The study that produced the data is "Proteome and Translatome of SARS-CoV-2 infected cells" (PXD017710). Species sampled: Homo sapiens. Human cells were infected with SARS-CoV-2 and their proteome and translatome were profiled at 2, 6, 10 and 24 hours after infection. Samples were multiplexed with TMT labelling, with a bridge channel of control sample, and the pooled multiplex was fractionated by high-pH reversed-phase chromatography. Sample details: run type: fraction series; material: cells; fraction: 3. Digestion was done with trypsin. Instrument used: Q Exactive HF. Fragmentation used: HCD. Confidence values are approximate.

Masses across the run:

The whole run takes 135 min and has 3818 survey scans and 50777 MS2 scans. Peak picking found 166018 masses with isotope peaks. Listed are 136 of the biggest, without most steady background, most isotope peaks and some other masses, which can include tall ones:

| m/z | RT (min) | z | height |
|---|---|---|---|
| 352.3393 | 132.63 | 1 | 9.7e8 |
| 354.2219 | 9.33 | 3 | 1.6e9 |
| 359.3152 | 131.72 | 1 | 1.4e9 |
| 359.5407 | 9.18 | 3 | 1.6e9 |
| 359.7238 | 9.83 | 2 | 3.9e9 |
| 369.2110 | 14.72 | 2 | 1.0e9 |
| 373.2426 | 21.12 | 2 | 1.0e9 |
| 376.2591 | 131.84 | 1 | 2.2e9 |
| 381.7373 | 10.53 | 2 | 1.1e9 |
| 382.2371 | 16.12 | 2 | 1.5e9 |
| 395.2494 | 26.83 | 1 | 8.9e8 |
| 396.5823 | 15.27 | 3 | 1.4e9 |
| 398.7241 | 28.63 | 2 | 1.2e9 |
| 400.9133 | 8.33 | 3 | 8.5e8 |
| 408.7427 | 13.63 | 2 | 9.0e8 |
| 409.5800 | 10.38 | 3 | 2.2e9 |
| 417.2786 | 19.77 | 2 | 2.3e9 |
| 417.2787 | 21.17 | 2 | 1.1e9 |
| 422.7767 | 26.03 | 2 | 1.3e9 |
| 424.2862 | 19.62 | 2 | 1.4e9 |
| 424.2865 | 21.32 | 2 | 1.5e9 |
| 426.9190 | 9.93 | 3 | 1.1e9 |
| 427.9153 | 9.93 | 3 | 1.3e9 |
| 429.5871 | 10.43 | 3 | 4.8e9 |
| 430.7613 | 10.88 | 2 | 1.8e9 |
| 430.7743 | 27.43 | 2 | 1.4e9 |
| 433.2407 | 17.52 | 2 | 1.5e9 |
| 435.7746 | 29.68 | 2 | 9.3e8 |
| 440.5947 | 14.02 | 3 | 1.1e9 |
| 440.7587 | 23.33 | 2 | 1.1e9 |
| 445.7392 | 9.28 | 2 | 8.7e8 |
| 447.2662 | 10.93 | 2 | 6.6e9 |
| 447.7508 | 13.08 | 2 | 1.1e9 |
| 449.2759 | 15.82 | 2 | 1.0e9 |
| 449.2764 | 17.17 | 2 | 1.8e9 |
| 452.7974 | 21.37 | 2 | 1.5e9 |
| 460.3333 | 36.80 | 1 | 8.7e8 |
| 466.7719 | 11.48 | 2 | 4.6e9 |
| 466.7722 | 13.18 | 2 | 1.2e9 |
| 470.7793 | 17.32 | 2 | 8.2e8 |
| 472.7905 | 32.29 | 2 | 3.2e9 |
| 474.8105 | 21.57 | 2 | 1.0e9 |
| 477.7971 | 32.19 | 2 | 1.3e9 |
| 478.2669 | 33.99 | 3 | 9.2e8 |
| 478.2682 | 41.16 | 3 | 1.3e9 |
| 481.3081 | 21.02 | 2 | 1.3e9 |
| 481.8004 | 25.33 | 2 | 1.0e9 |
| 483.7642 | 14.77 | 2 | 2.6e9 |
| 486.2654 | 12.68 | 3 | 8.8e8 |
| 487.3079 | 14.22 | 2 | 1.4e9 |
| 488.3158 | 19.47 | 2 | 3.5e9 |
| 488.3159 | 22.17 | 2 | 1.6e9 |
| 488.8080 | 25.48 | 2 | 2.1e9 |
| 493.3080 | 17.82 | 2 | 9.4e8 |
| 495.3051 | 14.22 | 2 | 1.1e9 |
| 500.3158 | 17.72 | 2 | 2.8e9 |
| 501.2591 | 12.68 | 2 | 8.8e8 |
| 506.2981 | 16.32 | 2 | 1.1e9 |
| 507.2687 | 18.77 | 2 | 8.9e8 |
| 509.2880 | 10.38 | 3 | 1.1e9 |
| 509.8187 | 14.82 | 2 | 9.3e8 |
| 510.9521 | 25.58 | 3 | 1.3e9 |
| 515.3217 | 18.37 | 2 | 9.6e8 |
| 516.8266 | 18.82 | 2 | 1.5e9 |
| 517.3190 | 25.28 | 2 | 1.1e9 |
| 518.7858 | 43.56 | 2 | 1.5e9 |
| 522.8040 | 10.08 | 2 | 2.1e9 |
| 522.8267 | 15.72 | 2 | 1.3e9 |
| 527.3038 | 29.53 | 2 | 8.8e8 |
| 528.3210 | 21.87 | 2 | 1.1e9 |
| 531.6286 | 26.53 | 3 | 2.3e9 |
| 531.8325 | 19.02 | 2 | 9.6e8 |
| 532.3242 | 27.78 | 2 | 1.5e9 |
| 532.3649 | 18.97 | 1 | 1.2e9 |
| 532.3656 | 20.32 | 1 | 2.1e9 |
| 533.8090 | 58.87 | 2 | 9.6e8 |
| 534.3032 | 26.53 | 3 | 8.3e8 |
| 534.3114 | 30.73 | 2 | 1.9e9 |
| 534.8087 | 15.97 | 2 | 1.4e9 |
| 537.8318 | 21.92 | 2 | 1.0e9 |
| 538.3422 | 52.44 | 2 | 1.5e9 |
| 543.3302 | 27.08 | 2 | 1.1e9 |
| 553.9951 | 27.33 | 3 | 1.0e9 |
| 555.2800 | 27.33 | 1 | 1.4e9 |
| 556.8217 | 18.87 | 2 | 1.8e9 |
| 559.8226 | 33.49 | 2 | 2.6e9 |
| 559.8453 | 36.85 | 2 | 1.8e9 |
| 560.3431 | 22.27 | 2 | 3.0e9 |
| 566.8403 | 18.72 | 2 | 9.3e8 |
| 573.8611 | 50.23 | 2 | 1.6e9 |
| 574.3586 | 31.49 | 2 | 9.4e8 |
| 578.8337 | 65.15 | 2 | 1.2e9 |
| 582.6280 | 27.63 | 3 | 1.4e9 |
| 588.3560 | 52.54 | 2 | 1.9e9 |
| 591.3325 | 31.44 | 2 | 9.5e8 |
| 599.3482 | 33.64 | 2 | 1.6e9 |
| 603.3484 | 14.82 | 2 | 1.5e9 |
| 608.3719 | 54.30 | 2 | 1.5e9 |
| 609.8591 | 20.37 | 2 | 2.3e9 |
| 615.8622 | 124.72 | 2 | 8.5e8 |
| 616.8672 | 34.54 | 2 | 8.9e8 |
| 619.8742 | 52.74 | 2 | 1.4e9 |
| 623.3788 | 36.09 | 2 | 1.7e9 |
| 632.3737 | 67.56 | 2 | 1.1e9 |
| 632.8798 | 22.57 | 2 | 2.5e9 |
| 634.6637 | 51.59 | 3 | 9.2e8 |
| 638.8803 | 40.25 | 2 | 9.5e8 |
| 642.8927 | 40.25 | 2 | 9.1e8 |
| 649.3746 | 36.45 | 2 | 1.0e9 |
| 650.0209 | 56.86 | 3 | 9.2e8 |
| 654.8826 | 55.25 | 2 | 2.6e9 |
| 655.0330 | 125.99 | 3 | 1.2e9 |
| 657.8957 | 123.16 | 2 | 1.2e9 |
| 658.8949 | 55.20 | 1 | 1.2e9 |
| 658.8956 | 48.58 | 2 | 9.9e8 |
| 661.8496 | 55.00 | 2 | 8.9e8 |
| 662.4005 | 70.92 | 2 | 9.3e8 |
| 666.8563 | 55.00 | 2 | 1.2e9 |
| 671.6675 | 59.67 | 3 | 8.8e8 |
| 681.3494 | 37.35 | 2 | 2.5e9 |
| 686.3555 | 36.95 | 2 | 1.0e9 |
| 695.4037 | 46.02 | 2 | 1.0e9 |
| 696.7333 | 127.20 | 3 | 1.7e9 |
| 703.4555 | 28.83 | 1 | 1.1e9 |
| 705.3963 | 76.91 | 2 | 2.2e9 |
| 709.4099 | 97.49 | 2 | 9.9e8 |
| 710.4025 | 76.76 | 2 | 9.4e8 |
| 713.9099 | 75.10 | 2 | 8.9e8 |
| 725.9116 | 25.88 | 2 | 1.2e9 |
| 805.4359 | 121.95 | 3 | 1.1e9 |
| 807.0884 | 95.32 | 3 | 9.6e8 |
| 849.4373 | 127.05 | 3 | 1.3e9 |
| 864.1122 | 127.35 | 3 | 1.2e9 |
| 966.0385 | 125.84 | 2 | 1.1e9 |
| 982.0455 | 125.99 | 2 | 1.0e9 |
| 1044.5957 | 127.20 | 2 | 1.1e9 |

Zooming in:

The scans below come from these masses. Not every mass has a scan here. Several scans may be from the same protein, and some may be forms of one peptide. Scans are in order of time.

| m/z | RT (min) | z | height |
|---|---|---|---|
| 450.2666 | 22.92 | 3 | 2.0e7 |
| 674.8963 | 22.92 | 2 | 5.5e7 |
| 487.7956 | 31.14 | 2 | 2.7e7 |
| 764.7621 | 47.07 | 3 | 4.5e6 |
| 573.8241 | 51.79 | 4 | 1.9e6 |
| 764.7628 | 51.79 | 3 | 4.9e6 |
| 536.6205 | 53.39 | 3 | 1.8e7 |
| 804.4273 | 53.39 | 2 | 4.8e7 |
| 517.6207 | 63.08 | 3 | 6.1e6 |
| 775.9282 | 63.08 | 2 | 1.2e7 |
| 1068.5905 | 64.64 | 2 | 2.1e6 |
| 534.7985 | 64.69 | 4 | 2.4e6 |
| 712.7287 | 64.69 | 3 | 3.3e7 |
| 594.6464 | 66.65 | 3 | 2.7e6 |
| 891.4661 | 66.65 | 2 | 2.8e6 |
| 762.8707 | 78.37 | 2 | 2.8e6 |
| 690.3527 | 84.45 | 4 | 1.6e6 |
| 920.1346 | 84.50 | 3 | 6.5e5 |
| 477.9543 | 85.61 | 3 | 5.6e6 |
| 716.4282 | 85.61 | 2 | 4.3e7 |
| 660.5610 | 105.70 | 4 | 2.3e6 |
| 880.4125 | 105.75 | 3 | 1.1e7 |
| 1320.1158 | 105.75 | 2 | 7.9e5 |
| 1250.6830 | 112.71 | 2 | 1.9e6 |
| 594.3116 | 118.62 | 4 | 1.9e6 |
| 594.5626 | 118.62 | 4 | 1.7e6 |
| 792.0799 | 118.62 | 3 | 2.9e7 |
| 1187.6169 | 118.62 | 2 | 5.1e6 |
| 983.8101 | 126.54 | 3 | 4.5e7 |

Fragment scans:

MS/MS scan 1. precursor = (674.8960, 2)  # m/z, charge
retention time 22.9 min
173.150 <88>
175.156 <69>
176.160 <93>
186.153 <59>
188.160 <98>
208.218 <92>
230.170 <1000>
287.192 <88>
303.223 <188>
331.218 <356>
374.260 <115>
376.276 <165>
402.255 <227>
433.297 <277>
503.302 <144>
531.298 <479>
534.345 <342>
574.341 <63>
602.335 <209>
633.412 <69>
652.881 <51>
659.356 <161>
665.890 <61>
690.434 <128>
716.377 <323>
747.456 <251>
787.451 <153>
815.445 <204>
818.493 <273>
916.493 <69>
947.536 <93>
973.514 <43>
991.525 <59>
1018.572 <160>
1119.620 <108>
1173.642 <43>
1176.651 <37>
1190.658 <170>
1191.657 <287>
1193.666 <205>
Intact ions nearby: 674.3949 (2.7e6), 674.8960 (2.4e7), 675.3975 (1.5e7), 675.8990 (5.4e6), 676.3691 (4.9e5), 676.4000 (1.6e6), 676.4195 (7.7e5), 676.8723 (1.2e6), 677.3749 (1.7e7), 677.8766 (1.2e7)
Assigned peaks:
m/z 376.276: y(1)+ +K[TMT6plex]
m/z 433.297: y(2)+ +G
m/z 534.345: y(3)+ +T
m/z 633.412: y(4)+ +V
m/z 690.434: y(5)+ +G
m/z 747.456: y(6)+ +G
m/z 818.493: y(7)+ +A
m/z 947.536: y(8)+ +E
m/z 1018.572: y(9)+ +A
m/z 331.218: b(1)+ +[TMT6plex]-T
m/z 402.255: b(2)+ +A
m/z 531.298: b(3)+ +E
m/z 602.335: b(4)+ +A
m/z 659.356: b(5)+ +G
m/z 716.377: b(6)+ +G
m/z 815.445: b(7)+ +V
m/z 916.493: b(8)+ +T
m/z 973.514: b(9)+ +G
m/z 303.223: a(1)+
m/z 374.260: a(2)+
m/z 503.302: a(3)+
m/z 574.341: a(4)+
m/z 787.451: a(7)+
m/z 665.890: precursor-H2O++
m/z 230.170: tag ion
Peptide call: [TMT6plex]-TAEAGGVTGK[TMT6plex]
Conf.: 0.99
Other possibilities: nothing close
From: Poly [ADP-ribose] polymerase 1 (PARP1, P09874)

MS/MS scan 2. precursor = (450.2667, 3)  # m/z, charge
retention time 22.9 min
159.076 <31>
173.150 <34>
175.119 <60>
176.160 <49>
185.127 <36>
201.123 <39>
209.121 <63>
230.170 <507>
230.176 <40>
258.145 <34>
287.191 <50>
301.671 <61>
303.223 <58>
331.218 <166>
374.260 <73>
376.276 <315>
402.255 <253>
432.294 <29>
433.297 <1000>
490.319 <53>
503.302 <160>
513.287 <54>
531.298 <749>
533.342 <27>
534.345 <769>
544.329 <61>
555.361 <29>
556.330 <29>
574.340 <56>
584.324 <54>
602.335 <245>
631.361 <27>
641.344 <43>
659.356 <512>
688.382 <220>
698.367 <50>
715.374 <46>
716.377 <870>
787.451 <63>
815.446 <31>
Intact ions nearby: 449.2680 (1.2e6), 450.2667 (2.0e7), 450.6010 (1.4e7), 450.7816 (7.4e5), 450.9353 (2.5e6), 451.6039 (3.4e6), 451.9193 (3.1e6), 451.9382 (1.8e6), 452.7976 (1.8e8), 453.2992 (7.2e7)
Same neutral mass as scan 1, in a different charge state and at about the same time. Recurring here: scan 1's b(3)+, b(4)+, b(5)+, b(6)+, b(7)+, y(1)+, y(2)+ and y(3)+.
Assigned peaks:
m/z 376.276: y(1)+ +K[TMT6plex]
m/z 433.297: y(2)+ +G
m/z 534.345: y(3)+ +T
m/z 331.218: b(1)+ +[TMT6plex]-T
m/z 402.255: b(2)+ +A
m/z 531.298: b(3)+ +E
m/z 602.335: b(4)+ +A
m/z 659.356: b(5)+ +G
m/z 716.377: b(6)+ +G
m/z 815.446: b(7)+ +V
m/z 513.287: b(3)-H2O+
m/z 584.324: b(4)-H2O+
m/z 641.344: b(5)-H2O+
m/z 698.367: b(6)-H2O+
m/z 303.223: a(1)+
m/z 374.260: a(2)+
m/z 503.302: a(3)+
m/z 574.340: a(4)+
m/z 631.361: a(5)+
m/z 688.382: a(6)+
m/z 787.451: a(7)+
m/z 159.076: int. TG
m/z 201.123: int. VT
m/z 258.145: int. GVT
m/z 230.170: tag ion
Peptide call: [TMT6plex]-TAEAGGVTGK[TMT6plex]
Conf.: 0.99
Other possibilities: nothing close
From: Poly [ADP-ribose] polymerase 1 (PARP1, P09874)

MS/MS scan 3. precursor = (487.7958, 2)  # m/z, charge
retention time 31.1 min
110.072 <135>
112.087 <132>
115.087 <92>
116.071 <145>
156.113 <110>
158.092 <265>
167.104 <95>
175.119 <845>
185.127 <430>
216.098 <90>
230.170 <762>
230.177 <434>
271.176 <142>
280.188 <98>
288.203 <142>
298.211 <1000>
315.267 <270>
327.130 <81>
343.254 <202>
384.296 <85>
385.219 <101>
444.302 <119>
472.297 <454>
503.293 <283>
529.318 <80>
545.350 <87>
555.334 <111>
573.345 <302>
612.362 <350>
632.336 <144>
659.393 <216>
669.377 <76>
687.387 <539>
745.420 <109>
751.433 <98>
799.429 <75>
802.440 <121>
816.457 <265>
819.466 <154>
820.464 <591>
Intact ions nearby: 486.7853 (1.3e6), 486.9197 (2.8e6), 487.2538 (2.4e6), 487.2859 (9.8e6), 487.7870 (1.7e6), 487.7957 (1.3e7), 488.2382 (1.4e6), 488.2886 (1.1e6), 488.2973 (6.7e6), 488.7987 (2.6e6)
Assigned peaks:
m/z 175.119: y(1)+ +R
m/z 288.203: y(2)+ +L
m/z 503.293: y(5)+ +GGT
m/z 632.336: y(6)+ +E
m/z 343.254: b(1)+ +[TMT6plex]-L
m/z 472.297: b(2)+ +E
m/z 529.318: b(3)+ +G
m/z 687.387: b(5)+ +GT
m/z 158.092: y(1)-NH3+
m/z 271.176: y(2)-NH3+
m/z 669.377: b(5)-H2O+
m/z 444.302: a(2)+
m/z 659.393: a(5)+
m/z 216.098: int. GGT
m/z 112.087: immonium R-NH3
m/z 230.170: tag ion
Peptide call: [TMT6plex]-LEGGTLR
Conf.: 0.65
Other possibilities: nothing close
From: Testis-expressed protein 2 (TEX2, Q8IWB9) (or a close relative), if the peptide is right

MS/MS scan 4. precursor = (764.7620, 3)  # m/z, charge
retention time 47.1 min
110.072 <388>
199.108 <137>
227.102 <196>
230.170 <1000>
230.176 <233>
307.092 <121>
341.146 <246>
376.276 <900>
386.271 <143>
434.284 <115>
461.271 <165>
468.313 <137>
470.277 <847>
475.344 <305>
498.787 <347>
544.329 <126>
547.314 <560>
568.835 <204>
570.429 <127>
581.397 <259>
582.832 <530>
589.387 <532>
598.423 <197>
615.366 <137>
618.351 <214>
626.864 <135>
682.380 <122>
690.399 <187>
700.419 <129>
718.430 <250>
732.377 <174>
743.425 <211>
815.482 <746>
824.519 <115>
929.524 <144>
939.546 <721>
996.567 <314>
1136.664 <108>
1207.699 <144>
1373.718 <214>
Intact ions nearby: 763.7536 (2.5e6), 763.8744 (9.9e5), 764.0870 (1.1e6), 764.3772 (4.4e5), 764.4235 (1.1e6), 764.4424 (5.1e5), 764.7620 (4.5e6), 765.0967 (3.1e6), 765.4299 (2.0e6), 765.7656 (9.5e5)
Assigned peaks:
m/z 376.276: y(1)+ +K[TMT6plex]
m/z 475.344: y(2)+ +V
m/z 589.387: y(3)+ +N
m/z 718.430: y(4)+ +E
m/z 815.482: y(5)+ +P
m/z 929.524: y(6)+ +N
m/z 386.271: b(1)+ +[TMT6plex]-R
m/z 598.423: b(3)+ +VI
m/z 824.519: b(5)+ +PE
m/z 939.546: b(6)+ +D
m/z 470.277: b(6)++
m/z 996.567: b(7)+ +G
m/z 498.787: b(7)++
m/z 547.314: b(8)++ +P
m/z 582.832: b(9)++ +A
m/z 618.351: b(10)++ +A
m/z 682.380: b(11)++ +Q
m/z 700.419: y(4)-H2O+
m/z 468.313: b(2)-NH3+
m/z 581.397: b(3)-NH3+
m/z 461.271: b(6)-H2O++
m/z 570.429: a(3)+
m/z 199.108: int. PE-CO
m/z 227.102: int. PE
m/z 341.146: int. NPE
m/z 230.170: tag ion
Peptide call: [TMT6plex]-RVIPEDGPAAQNPENVK[TMT6plex]
Conf.: 0.99
Other possibilities: nothing close
From: 2-oxoglutarate dehydrogenase complex component E1 (OGDH, Q02218)

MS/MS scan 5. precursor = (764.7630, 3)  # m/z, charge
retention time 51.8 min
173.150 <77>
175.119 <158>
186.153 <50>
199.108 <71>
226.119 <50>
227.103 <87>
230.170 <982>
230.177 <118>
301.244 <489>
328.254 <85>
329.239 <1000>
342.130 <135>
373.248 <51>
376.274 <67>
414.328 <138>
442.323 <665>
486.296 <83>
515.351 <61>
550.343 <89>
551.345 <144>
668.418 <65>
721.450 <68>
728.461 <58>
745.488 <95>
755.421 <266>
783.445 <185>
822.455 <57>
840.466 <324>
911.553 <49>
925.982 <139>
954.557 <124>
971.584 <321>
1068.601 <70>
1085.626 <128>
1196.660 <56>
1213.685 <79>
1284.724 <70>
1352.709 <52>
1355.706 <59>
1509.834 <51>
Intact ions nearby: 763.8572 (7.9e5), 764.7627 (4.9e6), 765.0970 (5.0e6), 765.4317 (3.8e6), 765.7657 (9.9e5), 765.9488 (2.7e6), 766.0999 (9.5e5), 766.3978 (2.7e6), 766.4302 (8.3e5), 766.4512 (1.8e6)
Assigned peaks:
m/z 175.119: y(1)+ +R
m/z 745.488: y(4)+ +NVK[TMT6plex]
m/z 373.248: y(4)++
m/z 971.584: y(6)+ +PE
m/z 486.296: y(6)++
m/z 1085.626: y(7)+ +N
m/z 1213.685: y(8)+ +Q
m/z 1284.724: y(9)+ +A
m/z 1509.834: y(12)+ +GPA
m/z 755.421: y(12)++
m/z 925.982: y(15)++ +PED
m/z 329.239: b(1)+ +[TMT6plex]-V
m/z 442.323: b(2)+ +I
m/z 668.418: b(4)+ +PE
m/z 783.445: b(5)+ +D
m/z 840.466: b(6)+ +G
m/z 515.351: y(2)-NH3+
m/z 728.461: y(4)-NH3+
m/z 954.557: y(6)-NH3+
m/z 1068.601: y(7)-NH3+
m/z 1196.660: y(8)-NH3+
m/z 822.455: b(6)-H2O+
m/z 301.244: a(1)+
m/z 414.328: a(2)+
m/z 199.108: int. PE-CO
m/z 226.119: int. GPA
m/z 227.103: int. PE
m/z 342.130: int. PED
m/z 230.170: tag ion
Peptide call: [TMT6plex]-VIPEDGPAAQNPENVK[TMT6plex]R
Conf.: 0.99
Other possibilities: nothing close
From: 2-oxoglutarate dehydrogenase complex component E1 (OGDH, Q02218)

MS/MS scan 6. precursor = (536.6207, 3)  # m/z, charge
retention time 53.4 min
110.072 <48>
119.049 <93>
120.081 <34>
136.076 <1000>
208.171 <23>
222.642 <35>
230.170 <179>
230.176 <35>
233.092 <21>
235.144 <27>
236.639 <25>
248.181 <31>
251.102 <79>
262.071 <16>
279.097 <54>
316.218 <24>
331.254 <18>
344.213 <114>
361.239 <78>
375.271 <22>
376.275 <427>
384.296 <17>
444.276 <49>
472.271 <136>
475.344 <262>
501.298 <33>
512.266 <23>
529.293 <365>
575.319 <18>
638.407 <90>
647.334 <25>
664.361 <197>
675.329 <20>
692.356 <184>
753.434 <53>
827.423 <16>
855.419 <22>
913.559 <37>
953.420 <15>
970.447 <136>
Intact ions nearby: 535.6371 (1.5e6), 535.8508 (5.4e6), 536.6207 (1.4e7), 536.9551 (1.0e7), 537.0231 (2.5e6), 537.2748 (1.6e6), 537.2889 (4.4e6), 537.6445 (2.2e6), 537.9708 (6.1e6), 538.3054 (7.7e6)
Assigned peaks:
m/z 376.275: y(1)+ +K[TMT6plex]
m/z 475.344: y(2)+ +V
m/z 638.407: y(3)+ +Y
m/z 753.434: y(4)+ +D
m/z 344.213: b(1)+ +[TMT6plex]-N
m/z 472.271: b(2)+ +Q
m/z 529.293: b(3)+ +G
m/z 692.356: b(4)+ +Y
m/z 855.419: b(5)+ +Y
m/z 970.447: b(6)+ +D
m/z 512.266: b(3)-NH3+
m/z 675.329: b(4)-NH3+
m/z 953.420: b(6)-NH3+
m/z 316.218: a(1)+
m/z 444.276: a(2)+
m/z 501.298: a(3)+
m/z 664.361: a(4)+
m/z 827.423: a(5)+
m/z 251.102: int. YD-CO
m/z 279.097: int. YD
m/z 136.076: immonium Y
m/z 230.170: tag ion
Peptide call: [TMT6plex]-NQGYYDYVK[TMT6plex]
Conf.: 0.99
Other possibilities: nothing close
From: 2-oxoglutarate dehydrogenase complex component E1 (OGDH, Q02218)

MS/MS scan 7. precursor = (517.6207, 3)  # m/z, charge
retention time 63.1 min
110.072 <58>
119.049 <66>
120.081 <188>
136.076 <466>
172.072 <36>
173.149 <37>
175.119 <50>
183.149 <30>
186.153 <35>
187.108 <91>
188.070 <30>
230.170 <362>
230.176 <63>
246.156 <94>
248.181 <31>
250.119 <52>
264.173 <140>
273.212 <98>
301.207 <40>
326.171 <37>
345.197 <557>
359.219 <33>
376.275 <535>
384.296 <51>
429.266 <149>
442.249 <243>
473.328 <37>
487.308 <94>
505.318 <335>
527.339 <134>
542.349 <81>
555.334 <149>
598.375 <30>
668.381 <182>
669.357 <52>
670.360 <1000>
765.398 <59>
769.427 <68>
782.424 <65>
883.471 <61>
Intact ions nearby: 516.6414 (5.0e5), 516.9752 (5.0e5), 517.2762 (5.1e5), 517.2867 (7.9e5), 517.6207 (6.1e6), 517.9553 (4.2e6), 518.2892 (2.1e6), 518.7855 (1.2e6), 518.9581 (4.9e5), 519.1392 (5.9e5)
Assigned peaks:
m/z 376.275: y(1)+ +K[TMT6plex]
m/z 505.318: y(2)+ +E
m/z 668.381: y(3)+ +Y
m/z 782.424: y(4)+ +N
m/z 345.197: b(1)+ +[TMT6plex]-D
m/z 442.249: b(2)+ +P
m/z 555.334: b(3)+ +I
m/z 670.360: b(4)+ +D
m/z 769.427: b(5)+ +V
m/z 883.471: b(6)+ +N
m/z 487.308: y(2)-H2O+
m/z 765.398: y(4)-NH3+
m/z 527.339: a(3)+
m/z 326.171: int. PID
m/z 136.076: immonium Y
m/z 230.170: tag ion
Peptide call: [TMT6plex]-DPIDVNYEK[TMT6plex]
Conf.: 0.99
Other possibilities: nothing close
From: Poly [ADP-ribose] polymerase 1 (PARP1, P09874)

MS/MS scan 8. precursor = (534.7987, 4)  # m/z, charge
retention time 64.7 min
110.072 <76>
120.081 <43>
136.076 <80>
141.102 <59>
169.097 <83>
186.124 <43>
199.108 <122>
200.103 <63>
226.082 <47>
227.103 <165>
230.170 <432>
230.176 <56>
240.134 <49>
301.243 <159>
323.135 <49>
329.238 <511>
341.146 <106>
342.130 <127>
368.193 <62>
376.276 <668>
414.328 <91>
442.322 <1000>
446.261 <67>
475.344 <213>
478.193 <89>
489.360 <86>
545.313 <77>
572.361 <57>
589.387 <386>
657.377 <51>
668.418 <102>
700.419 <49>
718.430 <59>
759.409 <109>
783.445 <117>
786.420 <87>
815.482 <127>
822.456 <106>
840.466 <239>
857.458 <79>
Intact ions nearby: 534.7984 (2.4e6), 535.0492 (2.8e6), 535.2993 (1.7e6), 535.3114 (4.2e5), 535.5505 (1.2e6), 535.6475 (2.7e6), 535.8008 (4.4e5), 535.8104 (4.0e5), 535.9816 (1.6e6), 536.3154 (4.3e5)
Against scan 4, this peptide measures about 156.10 Da lighter. Recurring here: scan 4's y(1)+, y(2)+, y(3)+, y(4)+ and y(5)+. Moved by the same mass: scan 4's b(3)+ to 442.322 (b(2)+ here), b(5)+ to 668.418 (b(4)+ here), b(6)+ to 783.445 (b(5)+ here), b(7)+ to 840.466 (b(6)+ here).
Assigned peaks:
m/z 376.276: y(1)+ +K[TMT6plex]
m/z 475.344: y(2)+ +V
m/z 589.387: y(3)+ +N
m/z 718.430: y(4)+ +E
m/z 815.482: y(5)+ +P
m/z 329.238: b(1)+ +[TMT6plex]-V
m/z 442.322: b(2)+ +I
m/z 668.418: b(4)+ +PE
m/z 783.445: b(5)+ +D
m/z 840.466: b(6)+ +G
m/z 572.361: y(3)-NH3+
m/z 700.419: y(4)-H2O+
m/z 822.456: b(6)-H2O+
m/z 301.243: a(1)+
m/z 414.328: a(2)+
m/z 141.102: int. PA-CO
m/z 169.097: int. PA
m/z 199.108: int. PE-CO
m/z 200.103: int. AQ
m/z 227.103: int. PE
m/z 240.134: int. PAA
m/z 323.135: int. NPE-H2O
m/z 341.146: int. NPE
m/z 342.130: int. PED
m/z 368.193: int. PAAQ
m/z 230.170: tag ion
Peptide call: [TMT6plex]-VIPEDGPAAQNPENVK[TMT6plex]
Conf.: 0.99
Other possibilities: nothing close
From: 2-oxoglutarate dehydrogenase complex component E1 (OGDH, Q02218)

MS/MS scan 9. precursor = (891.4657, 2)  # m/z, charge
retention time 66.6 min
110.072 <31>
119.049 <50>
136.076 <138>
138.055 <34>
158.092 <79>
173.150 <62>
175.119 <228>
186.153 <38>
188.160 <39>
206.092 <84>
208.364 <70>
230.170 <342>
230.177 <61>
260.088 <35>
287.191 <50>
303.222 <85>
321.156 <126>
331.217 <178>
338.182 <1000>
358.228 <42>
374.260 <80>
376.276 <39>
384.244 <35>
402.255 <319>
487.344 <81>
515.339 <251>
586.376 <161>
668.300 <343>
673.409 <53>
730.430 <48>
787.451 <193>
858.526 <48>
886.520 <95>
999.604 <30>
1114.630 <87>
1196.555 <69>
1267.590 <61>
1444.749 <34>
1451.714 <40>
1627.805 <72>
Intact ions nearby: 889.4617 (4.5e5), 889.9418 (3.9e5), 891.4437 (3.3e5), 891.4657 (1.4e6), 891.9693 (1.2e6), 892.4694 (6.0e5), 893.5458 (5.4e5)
Assigned peaks:
m/z 175.119: y(1)+ +R
m/z 338.182: y(2)+ +Y
m/z 668.300: y(6)+
m/z 1196.555: y(12)+
m/z 1267.590: y(13)+ +A
m/z 1451.714: y(15)+ +AL
m/z 331.217: b(1)+ +[TMT6plex]-T
m/z 402.255: b(2)+ +A
m/z 515.339: b(3)+ +L
m/z 586.376: b(4)+ +A
m/z 673.409: b(5)+ +S
m/z 730.430: b(6)+ +G
m/z 787.451: b(7)+ +G
m/z 886.520: b(8)+ +V
m/z 999.604: b(9)+ +L
m/z 1114.630: b(10)+ +D
m/z 1444.749: b(14)+
m/z 158.092: y(1)-NH3+
m/z 321.156: y(2)-NH3+
m/z 384.244: b(2)-H2O+
m/z 303.222: a(1)+
m/z 374.260: a(2)+
m/z 487.344: a(3)+
m/z 858.526: a(8)+
m/z 260.088: int. SGD
m/z 136.076: immonium Y
m/z 230.170: tag ion
Peptide call: [TMT6plex]-TALASGGVLDASGDYR
Conf.: 0.99
Other possibilities: nothing close
From: Beta-1,4-glucuronyltransferase 1 (B4GAT1, O43505)

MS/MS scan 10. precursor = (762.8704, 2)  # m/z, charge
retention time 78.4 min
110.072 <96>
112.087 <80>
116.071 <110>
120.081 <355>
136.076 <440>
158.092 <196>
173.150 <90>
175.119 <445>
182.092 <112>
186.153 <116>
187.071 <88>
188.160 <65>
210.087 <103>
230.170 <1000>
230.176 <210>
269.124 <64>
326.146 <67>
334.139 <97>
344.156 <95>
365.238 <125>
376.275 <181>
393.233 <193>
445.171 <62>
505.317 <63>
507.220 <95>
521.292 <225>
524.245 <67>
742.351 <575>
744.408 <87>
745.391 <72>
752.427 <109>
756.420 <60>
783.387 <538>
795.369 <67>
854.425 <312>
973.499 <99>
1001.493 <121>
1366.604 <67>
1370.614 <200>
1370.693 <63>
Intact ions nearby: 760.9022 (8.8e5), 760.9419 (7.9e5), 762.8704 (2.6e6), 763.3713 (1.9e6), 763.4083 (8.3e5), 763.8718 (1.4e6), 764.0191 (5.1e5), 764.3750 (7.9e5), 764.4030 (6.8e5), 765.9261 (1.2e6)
Assigned peaks:
m/z 175.119: y(1)+ +R
m/z 524.245: y(4)+ +YGE
m/z 742.351: y(6)+ +AF
m/z 393.233: b(1)+ +[TMT6plex]-Y
m/z 521.292: b(2)+ +Q
m/z 783.387: b(4)+ +FD
m/z 854.425: b(5)+ +A
m/z 1001.493: b(6)+ +F
m/z 158.092: y(1)-NH3+
m/z 344.156: y(3)-NH3+
m/z 507.220: y(4)-NH3+
m/z 365.238: a(1)+
m/z 973.499: a(6)+
m/z 187.071: int. DA
m/z 334.139: int. FDA
m/z 112.087: immonium R-NH3
m/z 120.081: immonium F
m/z 136.076: immonium Y
m/z 230.170: tag ion
Peptide call: [TMT6plex]-YQFDAFYGER
Conf.: 0.99
Other possibilities: nothing close
From: Kinesin-like protein KIF22 (KIF22, Q14807)

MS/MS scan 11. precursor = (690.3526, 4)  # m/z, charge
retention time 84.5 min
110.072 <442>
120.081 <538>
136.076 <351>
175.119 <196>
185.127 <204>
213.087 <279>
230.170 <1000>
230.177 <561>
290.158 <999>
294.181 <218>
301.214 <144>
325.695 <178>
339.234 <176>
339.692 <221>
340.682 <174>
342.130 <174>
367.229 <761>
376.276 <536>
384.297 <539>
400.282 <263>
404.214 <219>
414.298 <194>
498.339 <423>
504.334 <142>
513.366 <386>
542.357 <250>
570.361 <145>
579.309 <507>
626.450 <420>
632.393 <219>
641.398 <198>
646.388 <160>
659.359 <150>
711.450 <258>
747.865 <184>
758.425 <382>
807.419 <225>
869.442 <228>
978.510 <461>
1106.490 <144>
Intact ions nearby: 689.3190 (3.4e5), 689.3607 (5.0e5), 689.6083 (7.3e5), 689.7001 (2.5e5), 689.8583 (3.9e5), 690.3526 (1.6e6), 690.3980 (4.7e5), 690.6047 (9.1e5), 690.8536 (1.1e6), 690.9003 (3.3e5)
Assigned peaks:
m/z 376.276: y(1)+ +K[TMT6plex]
m/z 504.334: y(2)+ +Q
m/z 632.393: y(3)+ +Q
m/z 659.359: y(8)++
m/z 869.442: y(12)++
m/z 367.229: b(1)+ +[TMT6plex]-H
m/z 579.309: b(3)+ +PD
m/z 290.158: b(3)++
m/z 339.692: b(4)++ +V
m/z 807.419: b(5)+ +E
m/z 404.214: b(5)++
m/z 339.234: a(1)+
m/z 213.087: int. PD
m/z 110.072: immonium H
m/z 120.081: immonium F
m/z 230.170: tag ion
Peptide call: [TMT6plex]-HPDVEVDGFSELRWDDQQK[TMT6plex]
Conf.: 0.99
Other possibilities: nothing close
From: Poly [ADP-ribose] polymerase 1 (PARP1, P09874)

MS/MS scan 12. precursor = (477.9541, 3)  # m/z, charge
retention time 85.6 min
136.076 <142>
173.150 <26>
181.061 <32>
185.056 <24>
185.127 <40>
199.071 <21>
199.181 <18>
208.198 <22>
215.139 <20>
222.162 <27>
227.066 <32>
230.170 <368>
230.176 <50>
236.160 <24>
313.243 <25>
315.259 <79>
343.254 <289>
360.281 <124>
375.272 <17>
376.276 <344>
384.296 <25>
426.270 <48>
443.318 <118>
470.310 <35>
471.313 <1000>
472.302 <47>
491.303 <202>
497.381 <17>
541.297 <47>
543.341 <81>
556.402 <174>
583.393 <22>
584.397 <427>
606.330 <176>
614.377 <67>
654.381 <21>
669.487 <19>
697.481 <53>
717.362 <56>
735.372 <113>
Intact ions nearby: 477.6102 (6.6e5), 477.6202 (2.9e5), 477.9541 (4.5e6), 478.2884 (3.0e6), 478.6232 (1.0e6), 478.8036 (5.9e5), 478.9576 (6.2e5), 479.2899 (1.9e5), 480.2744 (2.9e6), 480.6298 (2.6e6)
Assigned peaks:
m/z 376.276: y(1)+ +K[TMT6plex]
m/z 491.303: y(2)+ +D
m/z 606.330: y(3)+ +D
m/z 735.372: y(4)+ +E
m/z 343.254: b(1)+ +[TMT6plex]-L
m/z 471.313: b(2)+ +Q
m/z 584.397: b(3)+ +L
m/z 697.481: b(4)+ +L
m/z 717.362: y(4)-H2O+
m/z 315.259: a(1)+
m/z 443.318: a(2)+
m/z 556.402: a(3)+
m/z 669.487: a(4)+
m/z 230.170: tag ion
Peptide call: [TMT6plex]-LQLLEDDK[TMT6plex]
Conf.: 0.99
Other possibilities: nothing close
From: Poly [ADP-ribose] polymerase 1 (PARP1, P09874)

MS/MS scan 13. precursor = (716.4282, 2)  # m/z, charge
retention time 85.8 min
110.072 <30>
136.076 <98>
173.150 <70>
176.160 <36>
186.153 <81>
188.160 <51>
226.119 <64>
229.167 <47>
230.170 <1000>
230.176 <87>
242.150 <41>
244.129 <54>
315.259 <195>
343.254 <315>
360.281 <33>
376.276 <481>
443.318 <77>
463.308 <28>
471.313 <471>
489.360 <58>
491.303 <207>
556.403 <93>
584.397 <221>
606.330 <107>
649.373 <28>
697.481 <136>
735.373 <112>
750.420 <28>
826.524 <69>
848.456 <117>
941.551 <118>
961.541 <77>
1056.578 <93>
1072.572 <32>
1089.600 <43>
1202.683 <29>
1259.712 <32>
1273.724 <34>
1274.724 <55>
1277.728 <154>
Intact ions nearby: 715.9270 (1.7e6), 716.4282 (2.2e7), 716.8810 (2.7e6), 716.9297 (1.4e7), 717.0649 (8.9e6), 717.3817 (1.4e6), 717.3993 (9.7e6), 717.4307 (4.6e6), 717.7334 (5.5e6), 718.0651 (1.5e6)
The same neutral mass as scan 12, in a different charge state and at about the same time. Recurring here: that scan's b(1)+, b(2)+, b(3)+, b(4)+, y(1)+, y(2)+, y(3)+ and y(4)+.
Assigned peaks:
m/z 376.276: y(1)+ +K[TMT6plex]
m/z 491.303: y(2)+ +D
m/z 606.330: y(3)+ +D
m/z 735.373: y(4)+ +E
m/z 848.456: y(5)+ +L
m/z 961.541: y(6)+ +L
m/z 1089.600: y(7)+ +Q
m/z 343.254: b(1)+ +[TMT6plex]-L
m/z 471.313: b(2)+ +Q
m/z 584.397: b(3)+ +L
m/z 697.481: b(4)+ +L
m/z 826.524: b(5)+ +E
m/z 941.551: b(6)+ +D
m/z 1056.578: b(7)+ +D
m/z 1072.572: y(7)-NH3+
m/z 315.259: a(1)+
m/z 443.318: a(2)+
m/z 556.403: a(3)+
m/z 242.150: int. QL
m/z 230.170: tag ion
Peptide call: [TMT6plex]-LQLLEDDK[TMT6plex]
Conf.: 0.99
Other possibilities: nothing close
From: Poly [ADP-ribose] polymerase 1 (PARP1, P09874)

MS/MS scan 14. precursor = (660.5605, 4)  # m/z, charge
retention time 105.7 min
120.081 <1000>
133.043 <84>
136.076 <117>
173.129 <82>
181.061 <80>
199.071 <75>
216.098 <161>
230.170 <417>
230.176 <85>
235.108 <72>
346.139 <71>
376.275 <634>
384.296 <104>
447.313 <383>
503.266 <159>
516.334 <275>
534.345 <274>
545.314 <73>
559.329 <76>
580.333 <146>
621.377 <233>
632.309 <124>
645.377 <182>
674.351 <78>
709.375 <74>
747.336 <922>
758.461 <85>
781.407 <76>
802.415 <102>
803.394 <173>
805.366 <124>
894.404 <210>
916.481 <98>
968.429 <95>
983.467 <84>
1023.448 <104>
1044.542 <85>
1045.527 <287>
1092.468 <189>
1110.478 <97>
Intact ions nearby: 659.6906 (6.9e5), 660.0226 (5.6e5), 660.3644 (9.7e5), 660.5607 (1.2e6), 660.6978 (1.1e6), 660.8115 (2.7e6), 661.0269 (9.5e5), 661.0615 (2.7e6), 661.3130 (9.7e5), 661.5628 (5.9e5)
Assigned peaks:
m/z 376.275: y(1)+ +K[TMT6plex]
m/z 447.313: y(2)+ +A
m/z 534.345: y(3)+ +S
m/z 621.377: y(4)+ +S
m/z 781.407: y(5)+ +C[Carbamidomethyl]
m/z 983.467: y(7)+ +SD
m/z 503.266: b(3)+ +[TMT6plex]-SGE
m/z 632.309: b(4)+ +E
m/z 747.336: b(5)+ +D
m/z 894.404: b(6)+ +F
m/z 1023.448: b(7)+ +E
m/z 1110.478: b(8)+ +S
m/z 516.334: y(3)-H2O+
m/z 1092.468: b(8)-H2O+
m/z 216.098: int. SQ
m/z 235.108: int. FS
m/z 120.081: immonium F
m/z 133.043: immonium C(cam)
m/z 230.170: tag ion
Peptide call: [TMT6plex]-SGEEDFESLASQFSDC[Carbamidomethyl]SSAK[TMT6plex]
Conf.: 0.99
Other possibilities: nothing close
From: Peptidyl-prolyl cis-trans isomerase NIMA-interacting 1 (PIN1, Q13526)

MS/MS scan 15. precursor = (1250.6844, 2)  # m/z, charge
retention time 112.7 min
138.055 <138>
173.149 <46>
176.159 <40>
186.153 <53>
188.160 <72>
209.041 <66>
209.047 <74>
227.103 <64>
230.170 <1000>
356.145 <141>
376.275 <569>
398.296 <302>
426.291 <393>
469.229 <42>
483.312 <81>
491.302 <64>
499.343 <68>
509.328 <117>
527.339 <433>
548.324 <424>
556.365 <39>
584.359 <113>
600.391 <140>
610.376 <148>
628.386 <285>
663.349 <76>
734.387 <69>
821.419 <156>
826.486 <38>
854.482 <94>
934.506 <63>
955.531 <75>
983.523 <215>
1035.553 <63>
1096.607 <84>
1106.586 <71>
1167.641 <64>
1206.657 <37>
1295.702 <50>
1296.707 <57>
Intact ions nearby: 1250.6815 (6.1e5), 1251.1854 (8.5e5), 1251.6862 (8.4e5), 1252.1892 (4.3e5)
Assigned peaks: no assignments
Peptide call: no peptide assigned

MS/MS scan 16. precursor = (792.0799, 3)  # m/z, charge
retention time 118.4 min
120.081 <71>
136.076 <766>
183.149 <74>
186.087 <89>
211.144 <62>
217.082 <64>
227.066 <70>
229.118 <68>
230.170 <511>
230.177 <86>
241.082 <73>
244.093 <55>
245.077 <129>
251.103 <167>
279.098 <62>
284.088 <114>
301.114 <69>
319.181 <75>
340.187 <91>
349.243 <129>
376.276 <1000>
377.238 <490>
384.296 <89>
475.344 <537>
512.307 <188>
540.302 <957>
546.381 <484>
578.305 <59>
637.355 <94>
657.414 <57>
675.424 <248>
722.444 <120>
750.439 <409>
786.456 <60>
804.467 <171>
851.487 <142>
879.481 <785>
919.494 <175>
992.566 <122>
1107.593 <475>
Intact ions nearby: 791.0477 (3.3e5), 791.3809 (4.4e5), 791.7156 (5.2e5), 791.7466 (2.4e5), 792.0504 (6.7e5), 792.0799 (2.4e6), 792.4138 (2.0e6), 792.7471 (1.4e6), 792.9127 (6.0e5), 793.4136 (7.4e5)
Assigned peaks:
m/z 376.276: y(1)+ +K[TMT6plex]
m/z 475.344: y(2)+ +V
m/z 546.381: y(3)+ +A
m/z 675.424: y(4)+ +E
m/z 804.467: y(5)+ +E
m/z 919.494: y(6)+ +D
m/z 377.238: b(1)+ +[TMT6plex]-F
m/z 540.302: b(2)+ +Y
m/z 637.355: b(3)+ +P
m/z 750.439: b(4)+ +L
m/z 879.481: b(5)+ +E
m/z 992.566: b(6)+ +I
m/z 1107.593: b(7)+ +D
m/z 657.414: y(4)-H2O+
m/z 786.456: y(5)-H2O+
m/z 349.243: a(1)+
m/z 512.307: a(2)+
m/z 722.444: a(4)+
m/z 851.487: a(5)+
m/z 183.149: int. PL-CO
m/z 186.087: int. GQ
m/z 211.144: int. PL
m/z 217.082: int. DE-CO
m/z 227.066: int. DE-H2O
m/z 229.118: int. ID
m/z 244.093: int. QD
m/z 245.077: int. DE
m/z 251.103: int. DY-CO
m/z 279.098: int. DY
m/z 301.114: int. GQD
m/z 340.187: int. PLE
m/z 120.081: immonium F
m/z 136.076: immonium Y
m/z 230.170: tag ion
Peptide call: [TMT6plex]-FYPLEIDYGQDEEAVK[TMT6plex]
Conf.: 0.99
Other possibilities: nothing close
From: Poly [ADP-ribose] polymerase 1 (PARP1, P09874)

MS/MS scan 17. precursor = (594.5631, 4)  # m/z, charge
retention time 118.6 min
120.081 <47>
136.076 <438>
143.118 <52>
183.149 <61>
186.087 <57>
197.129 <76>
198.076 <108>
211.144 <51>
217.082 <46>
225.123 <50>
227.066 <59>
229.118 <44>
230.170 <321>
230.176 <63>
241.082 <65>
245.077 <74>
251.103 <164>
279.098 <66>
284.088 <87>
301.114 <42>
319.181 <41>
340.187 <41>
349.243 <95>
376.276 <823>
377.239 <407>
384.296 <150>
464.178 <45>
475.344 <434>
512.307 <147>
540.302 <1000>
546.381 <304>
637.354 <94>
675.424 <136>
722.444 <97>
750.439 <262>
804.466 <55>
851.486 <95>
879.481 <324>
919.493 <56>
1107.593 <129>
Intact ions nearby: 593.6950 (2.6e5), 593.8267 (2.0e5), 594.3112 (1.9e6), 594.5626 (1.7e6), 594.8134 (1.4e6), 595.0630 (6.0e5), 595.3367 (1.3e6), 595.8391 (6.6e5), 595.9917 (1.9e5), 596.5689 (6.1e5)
Assigned peaks:
m/z 376.276: y(1)+ +K[TMT6plex]
m/z 475.344: y(2)+ +V
m/z 546.381: y(3)+ +A
m/z 675.424: y(4)+ +E
m/z 804.466: y(5)+ +E
m/z 919.493: y(6)+ +D
m/z 377.239: b(1)+ +[TMT6plex]-F
m/z 540.302: b(2)+ +Y
m/z 637.354: b(3)+ +P
m/z 750.439: b(4)+ +L
m/z 879.481: b(5)+ +E
m/z 1107.593: b(7)+ +ID
m/z 349.243: a(1)+
m/z 512.307: a(2)+
m/z 722.444: a(4)+
m/z 851.486: a(5)+
m/z 183.149: int. PL-CO
m/z 186.087: int. GQ
m/z 211.144: int. PL
m/z 217.082: int. DE-CO
m/z 227.066: int. DE-H2O
m/z 229.118: int. ID
m/z 245.077: int. DE
m/z 251.103: int. DY-CO
m/z 279.098: int. DY
m/z 301.114: int. GQD
m/z 340.187: int. PLE
m/z 464.178: int. DYGQ
m/z 120.081: immonium F
m/z 136.076: immonium Y
m/z 230.170: tag ion
Peptide call: [TMT6plex]-FYPLEIDYGQDEEAVK[TMT6plex] selected as M+1
Conf.: 0.99
Other possibilities: nothing close
From: Poly [ADP-ribose] polymerase 1 (PARP1, P09874)

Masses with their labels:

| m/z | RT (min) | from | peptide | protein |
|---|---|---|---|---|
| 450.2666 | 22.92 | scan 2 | [TMT6plex]-TAEAGGVTGK[TMT6plex] | PARP1 |
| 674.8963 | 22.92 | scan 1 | [TMT6plex]-TAEAGGVTGK[TMT6plex] | PARP1 |
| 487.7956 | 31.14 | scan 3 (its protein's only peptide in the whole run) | [TMT6plex]-LEGGTLR (uncertain) | TEX2 (or a close relative), if the peptide is right (rests on one peptide) |
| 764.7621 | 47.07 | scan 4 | [TMT6plex]-RVIPEDGPAAQNPENVK[TMT6plex] | OGDH |
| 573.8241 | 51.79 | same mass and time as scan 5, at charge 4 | [TMT6plex]-VIPEDGPAAQNPENVK[TMT6plex]R | OGDH |
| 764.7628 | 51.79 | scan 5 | [TMT6plex]-VIPEDGPAAQNPENVK[TMT6plex]R | OGDH |
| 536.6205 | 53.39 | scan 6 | [TMT6plex]-NQGYYDYVK[TMT6plex] | OGDH |
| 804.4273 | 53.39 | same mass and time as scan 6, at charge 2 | [TMT6plex]-NQGYYDYVK[TMT6plex] | OGDH |
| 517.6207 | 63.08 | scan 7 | [TMT6plex]-DPIDVNYEK[TMT6plex] | PARP1 |
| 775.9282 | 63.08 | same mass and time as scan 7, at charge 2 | [TMT6plex]-DPIDVNYEK[TMT6plex] | PARP1 |
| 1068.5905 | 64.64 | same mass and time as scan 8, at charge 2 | [TMT6plex]-VIPEDGPAAQNPENVK[TMT6plex] | OGDH |
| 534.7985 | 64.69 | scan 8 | [TMT6plex]-VIPEDGPAAQNPENVK[TMT6plex] | OGDH |
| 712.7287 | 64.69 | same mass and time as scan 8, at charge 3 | [TMT6plex]-VIPEDGPAAQNPENVK[TMT6plex] | OGDH |
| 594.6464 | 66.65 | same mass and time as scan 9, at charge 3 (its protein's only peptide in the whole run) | [TMT6plex]-TALASGGVLDASGDYR | B4GAT1 (rests on one peptide) |
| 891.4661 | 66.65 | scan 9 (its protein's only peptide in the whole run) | [TMT6plex]-TALASGGVLDASGDYR | B4GAT1 (rests on one peptide) |
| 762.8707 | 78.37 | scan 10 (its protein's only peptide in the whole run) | [TMT6plex]-YQFDAFYGER | KIF22 (rests on one peptide) |
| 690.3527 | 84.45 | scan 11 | [TMT6plex]-HPDVEVDGFSELRWDDQQK[TMT6plex] | PARP1 |
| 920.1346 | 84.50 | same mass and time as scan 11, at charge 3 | [TMT6plex]-HPDVEVDGFSELRWDDQQK[TMT6plex] | PARP1 |
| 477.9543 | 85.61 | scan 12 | [TMT6plex]-LQLLEDDK[TMT6plex] | PARP1 |
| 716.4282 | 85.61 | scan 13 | [TMT6plex]-LQLLEDDK[TMT6plex] | PARP1 |
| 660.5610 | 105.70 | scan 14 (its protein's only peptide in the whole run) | [TMT6plex]-SGEEDFESLASQFSDC[Carbamidomethyl]SSAK[TMT6plex] | PIN1 (rests on one peptide) |
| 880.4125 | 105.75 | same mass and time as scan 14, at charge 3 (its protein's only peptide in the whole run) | [TMT6plex]-SGEEDFESLASQFSDC[Carbamidomethyl]SSAK[TMT6plex] | PIN1 (rests on one peptide) |
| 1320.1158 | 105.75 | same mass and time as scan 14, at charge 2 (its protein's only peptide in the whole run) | [TMT6plex]-SGEEDFESLASQFSDC[Carbamidomethyl]SSAK[TMT6plex] | PIN1 (rests on one peptide) |
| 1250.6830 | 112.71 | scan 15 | not assigned | - |
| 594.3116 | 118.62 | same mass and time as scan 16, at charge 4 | [TMT6plex]-FYPLEIDYGQDEEAVK[TMT6plex] | PARP1 |
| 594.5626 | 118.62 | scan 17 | [TMT6plex]-FYPLEIDYGQDEEAVK[TMT6plex] selected as M+1 | PARP1 |
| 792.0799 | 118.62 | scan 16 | [TMT6plex]-FYPLEIDYGQDEEAVK[TMT6plex] | PARP1 |
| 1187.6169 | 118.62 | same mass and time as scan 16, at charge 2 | [TMT6plex]-FYPLEIDYGQDEEAVK[TMT6plex] | PARP1 |
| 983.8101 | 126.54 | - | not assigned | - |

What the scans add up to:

- Scans 1, 2, 7, 11, 12, 13, 16 and 17: 5 peptides of Poly [ADP-ribose] polymerase 1 (PARP1, P09874). These scans cover residues 66-84, 88-97, 572-579, 638-653 and 788-796 of its 1014 residues.
- Scans 4, 5, 6 and 8: 4 peptides of 2-oxoglutarate dehydrogenase complex component E1 (OGDH, Q02218). These scans cover residues 883-900 and 962-970 of its 1023 residues.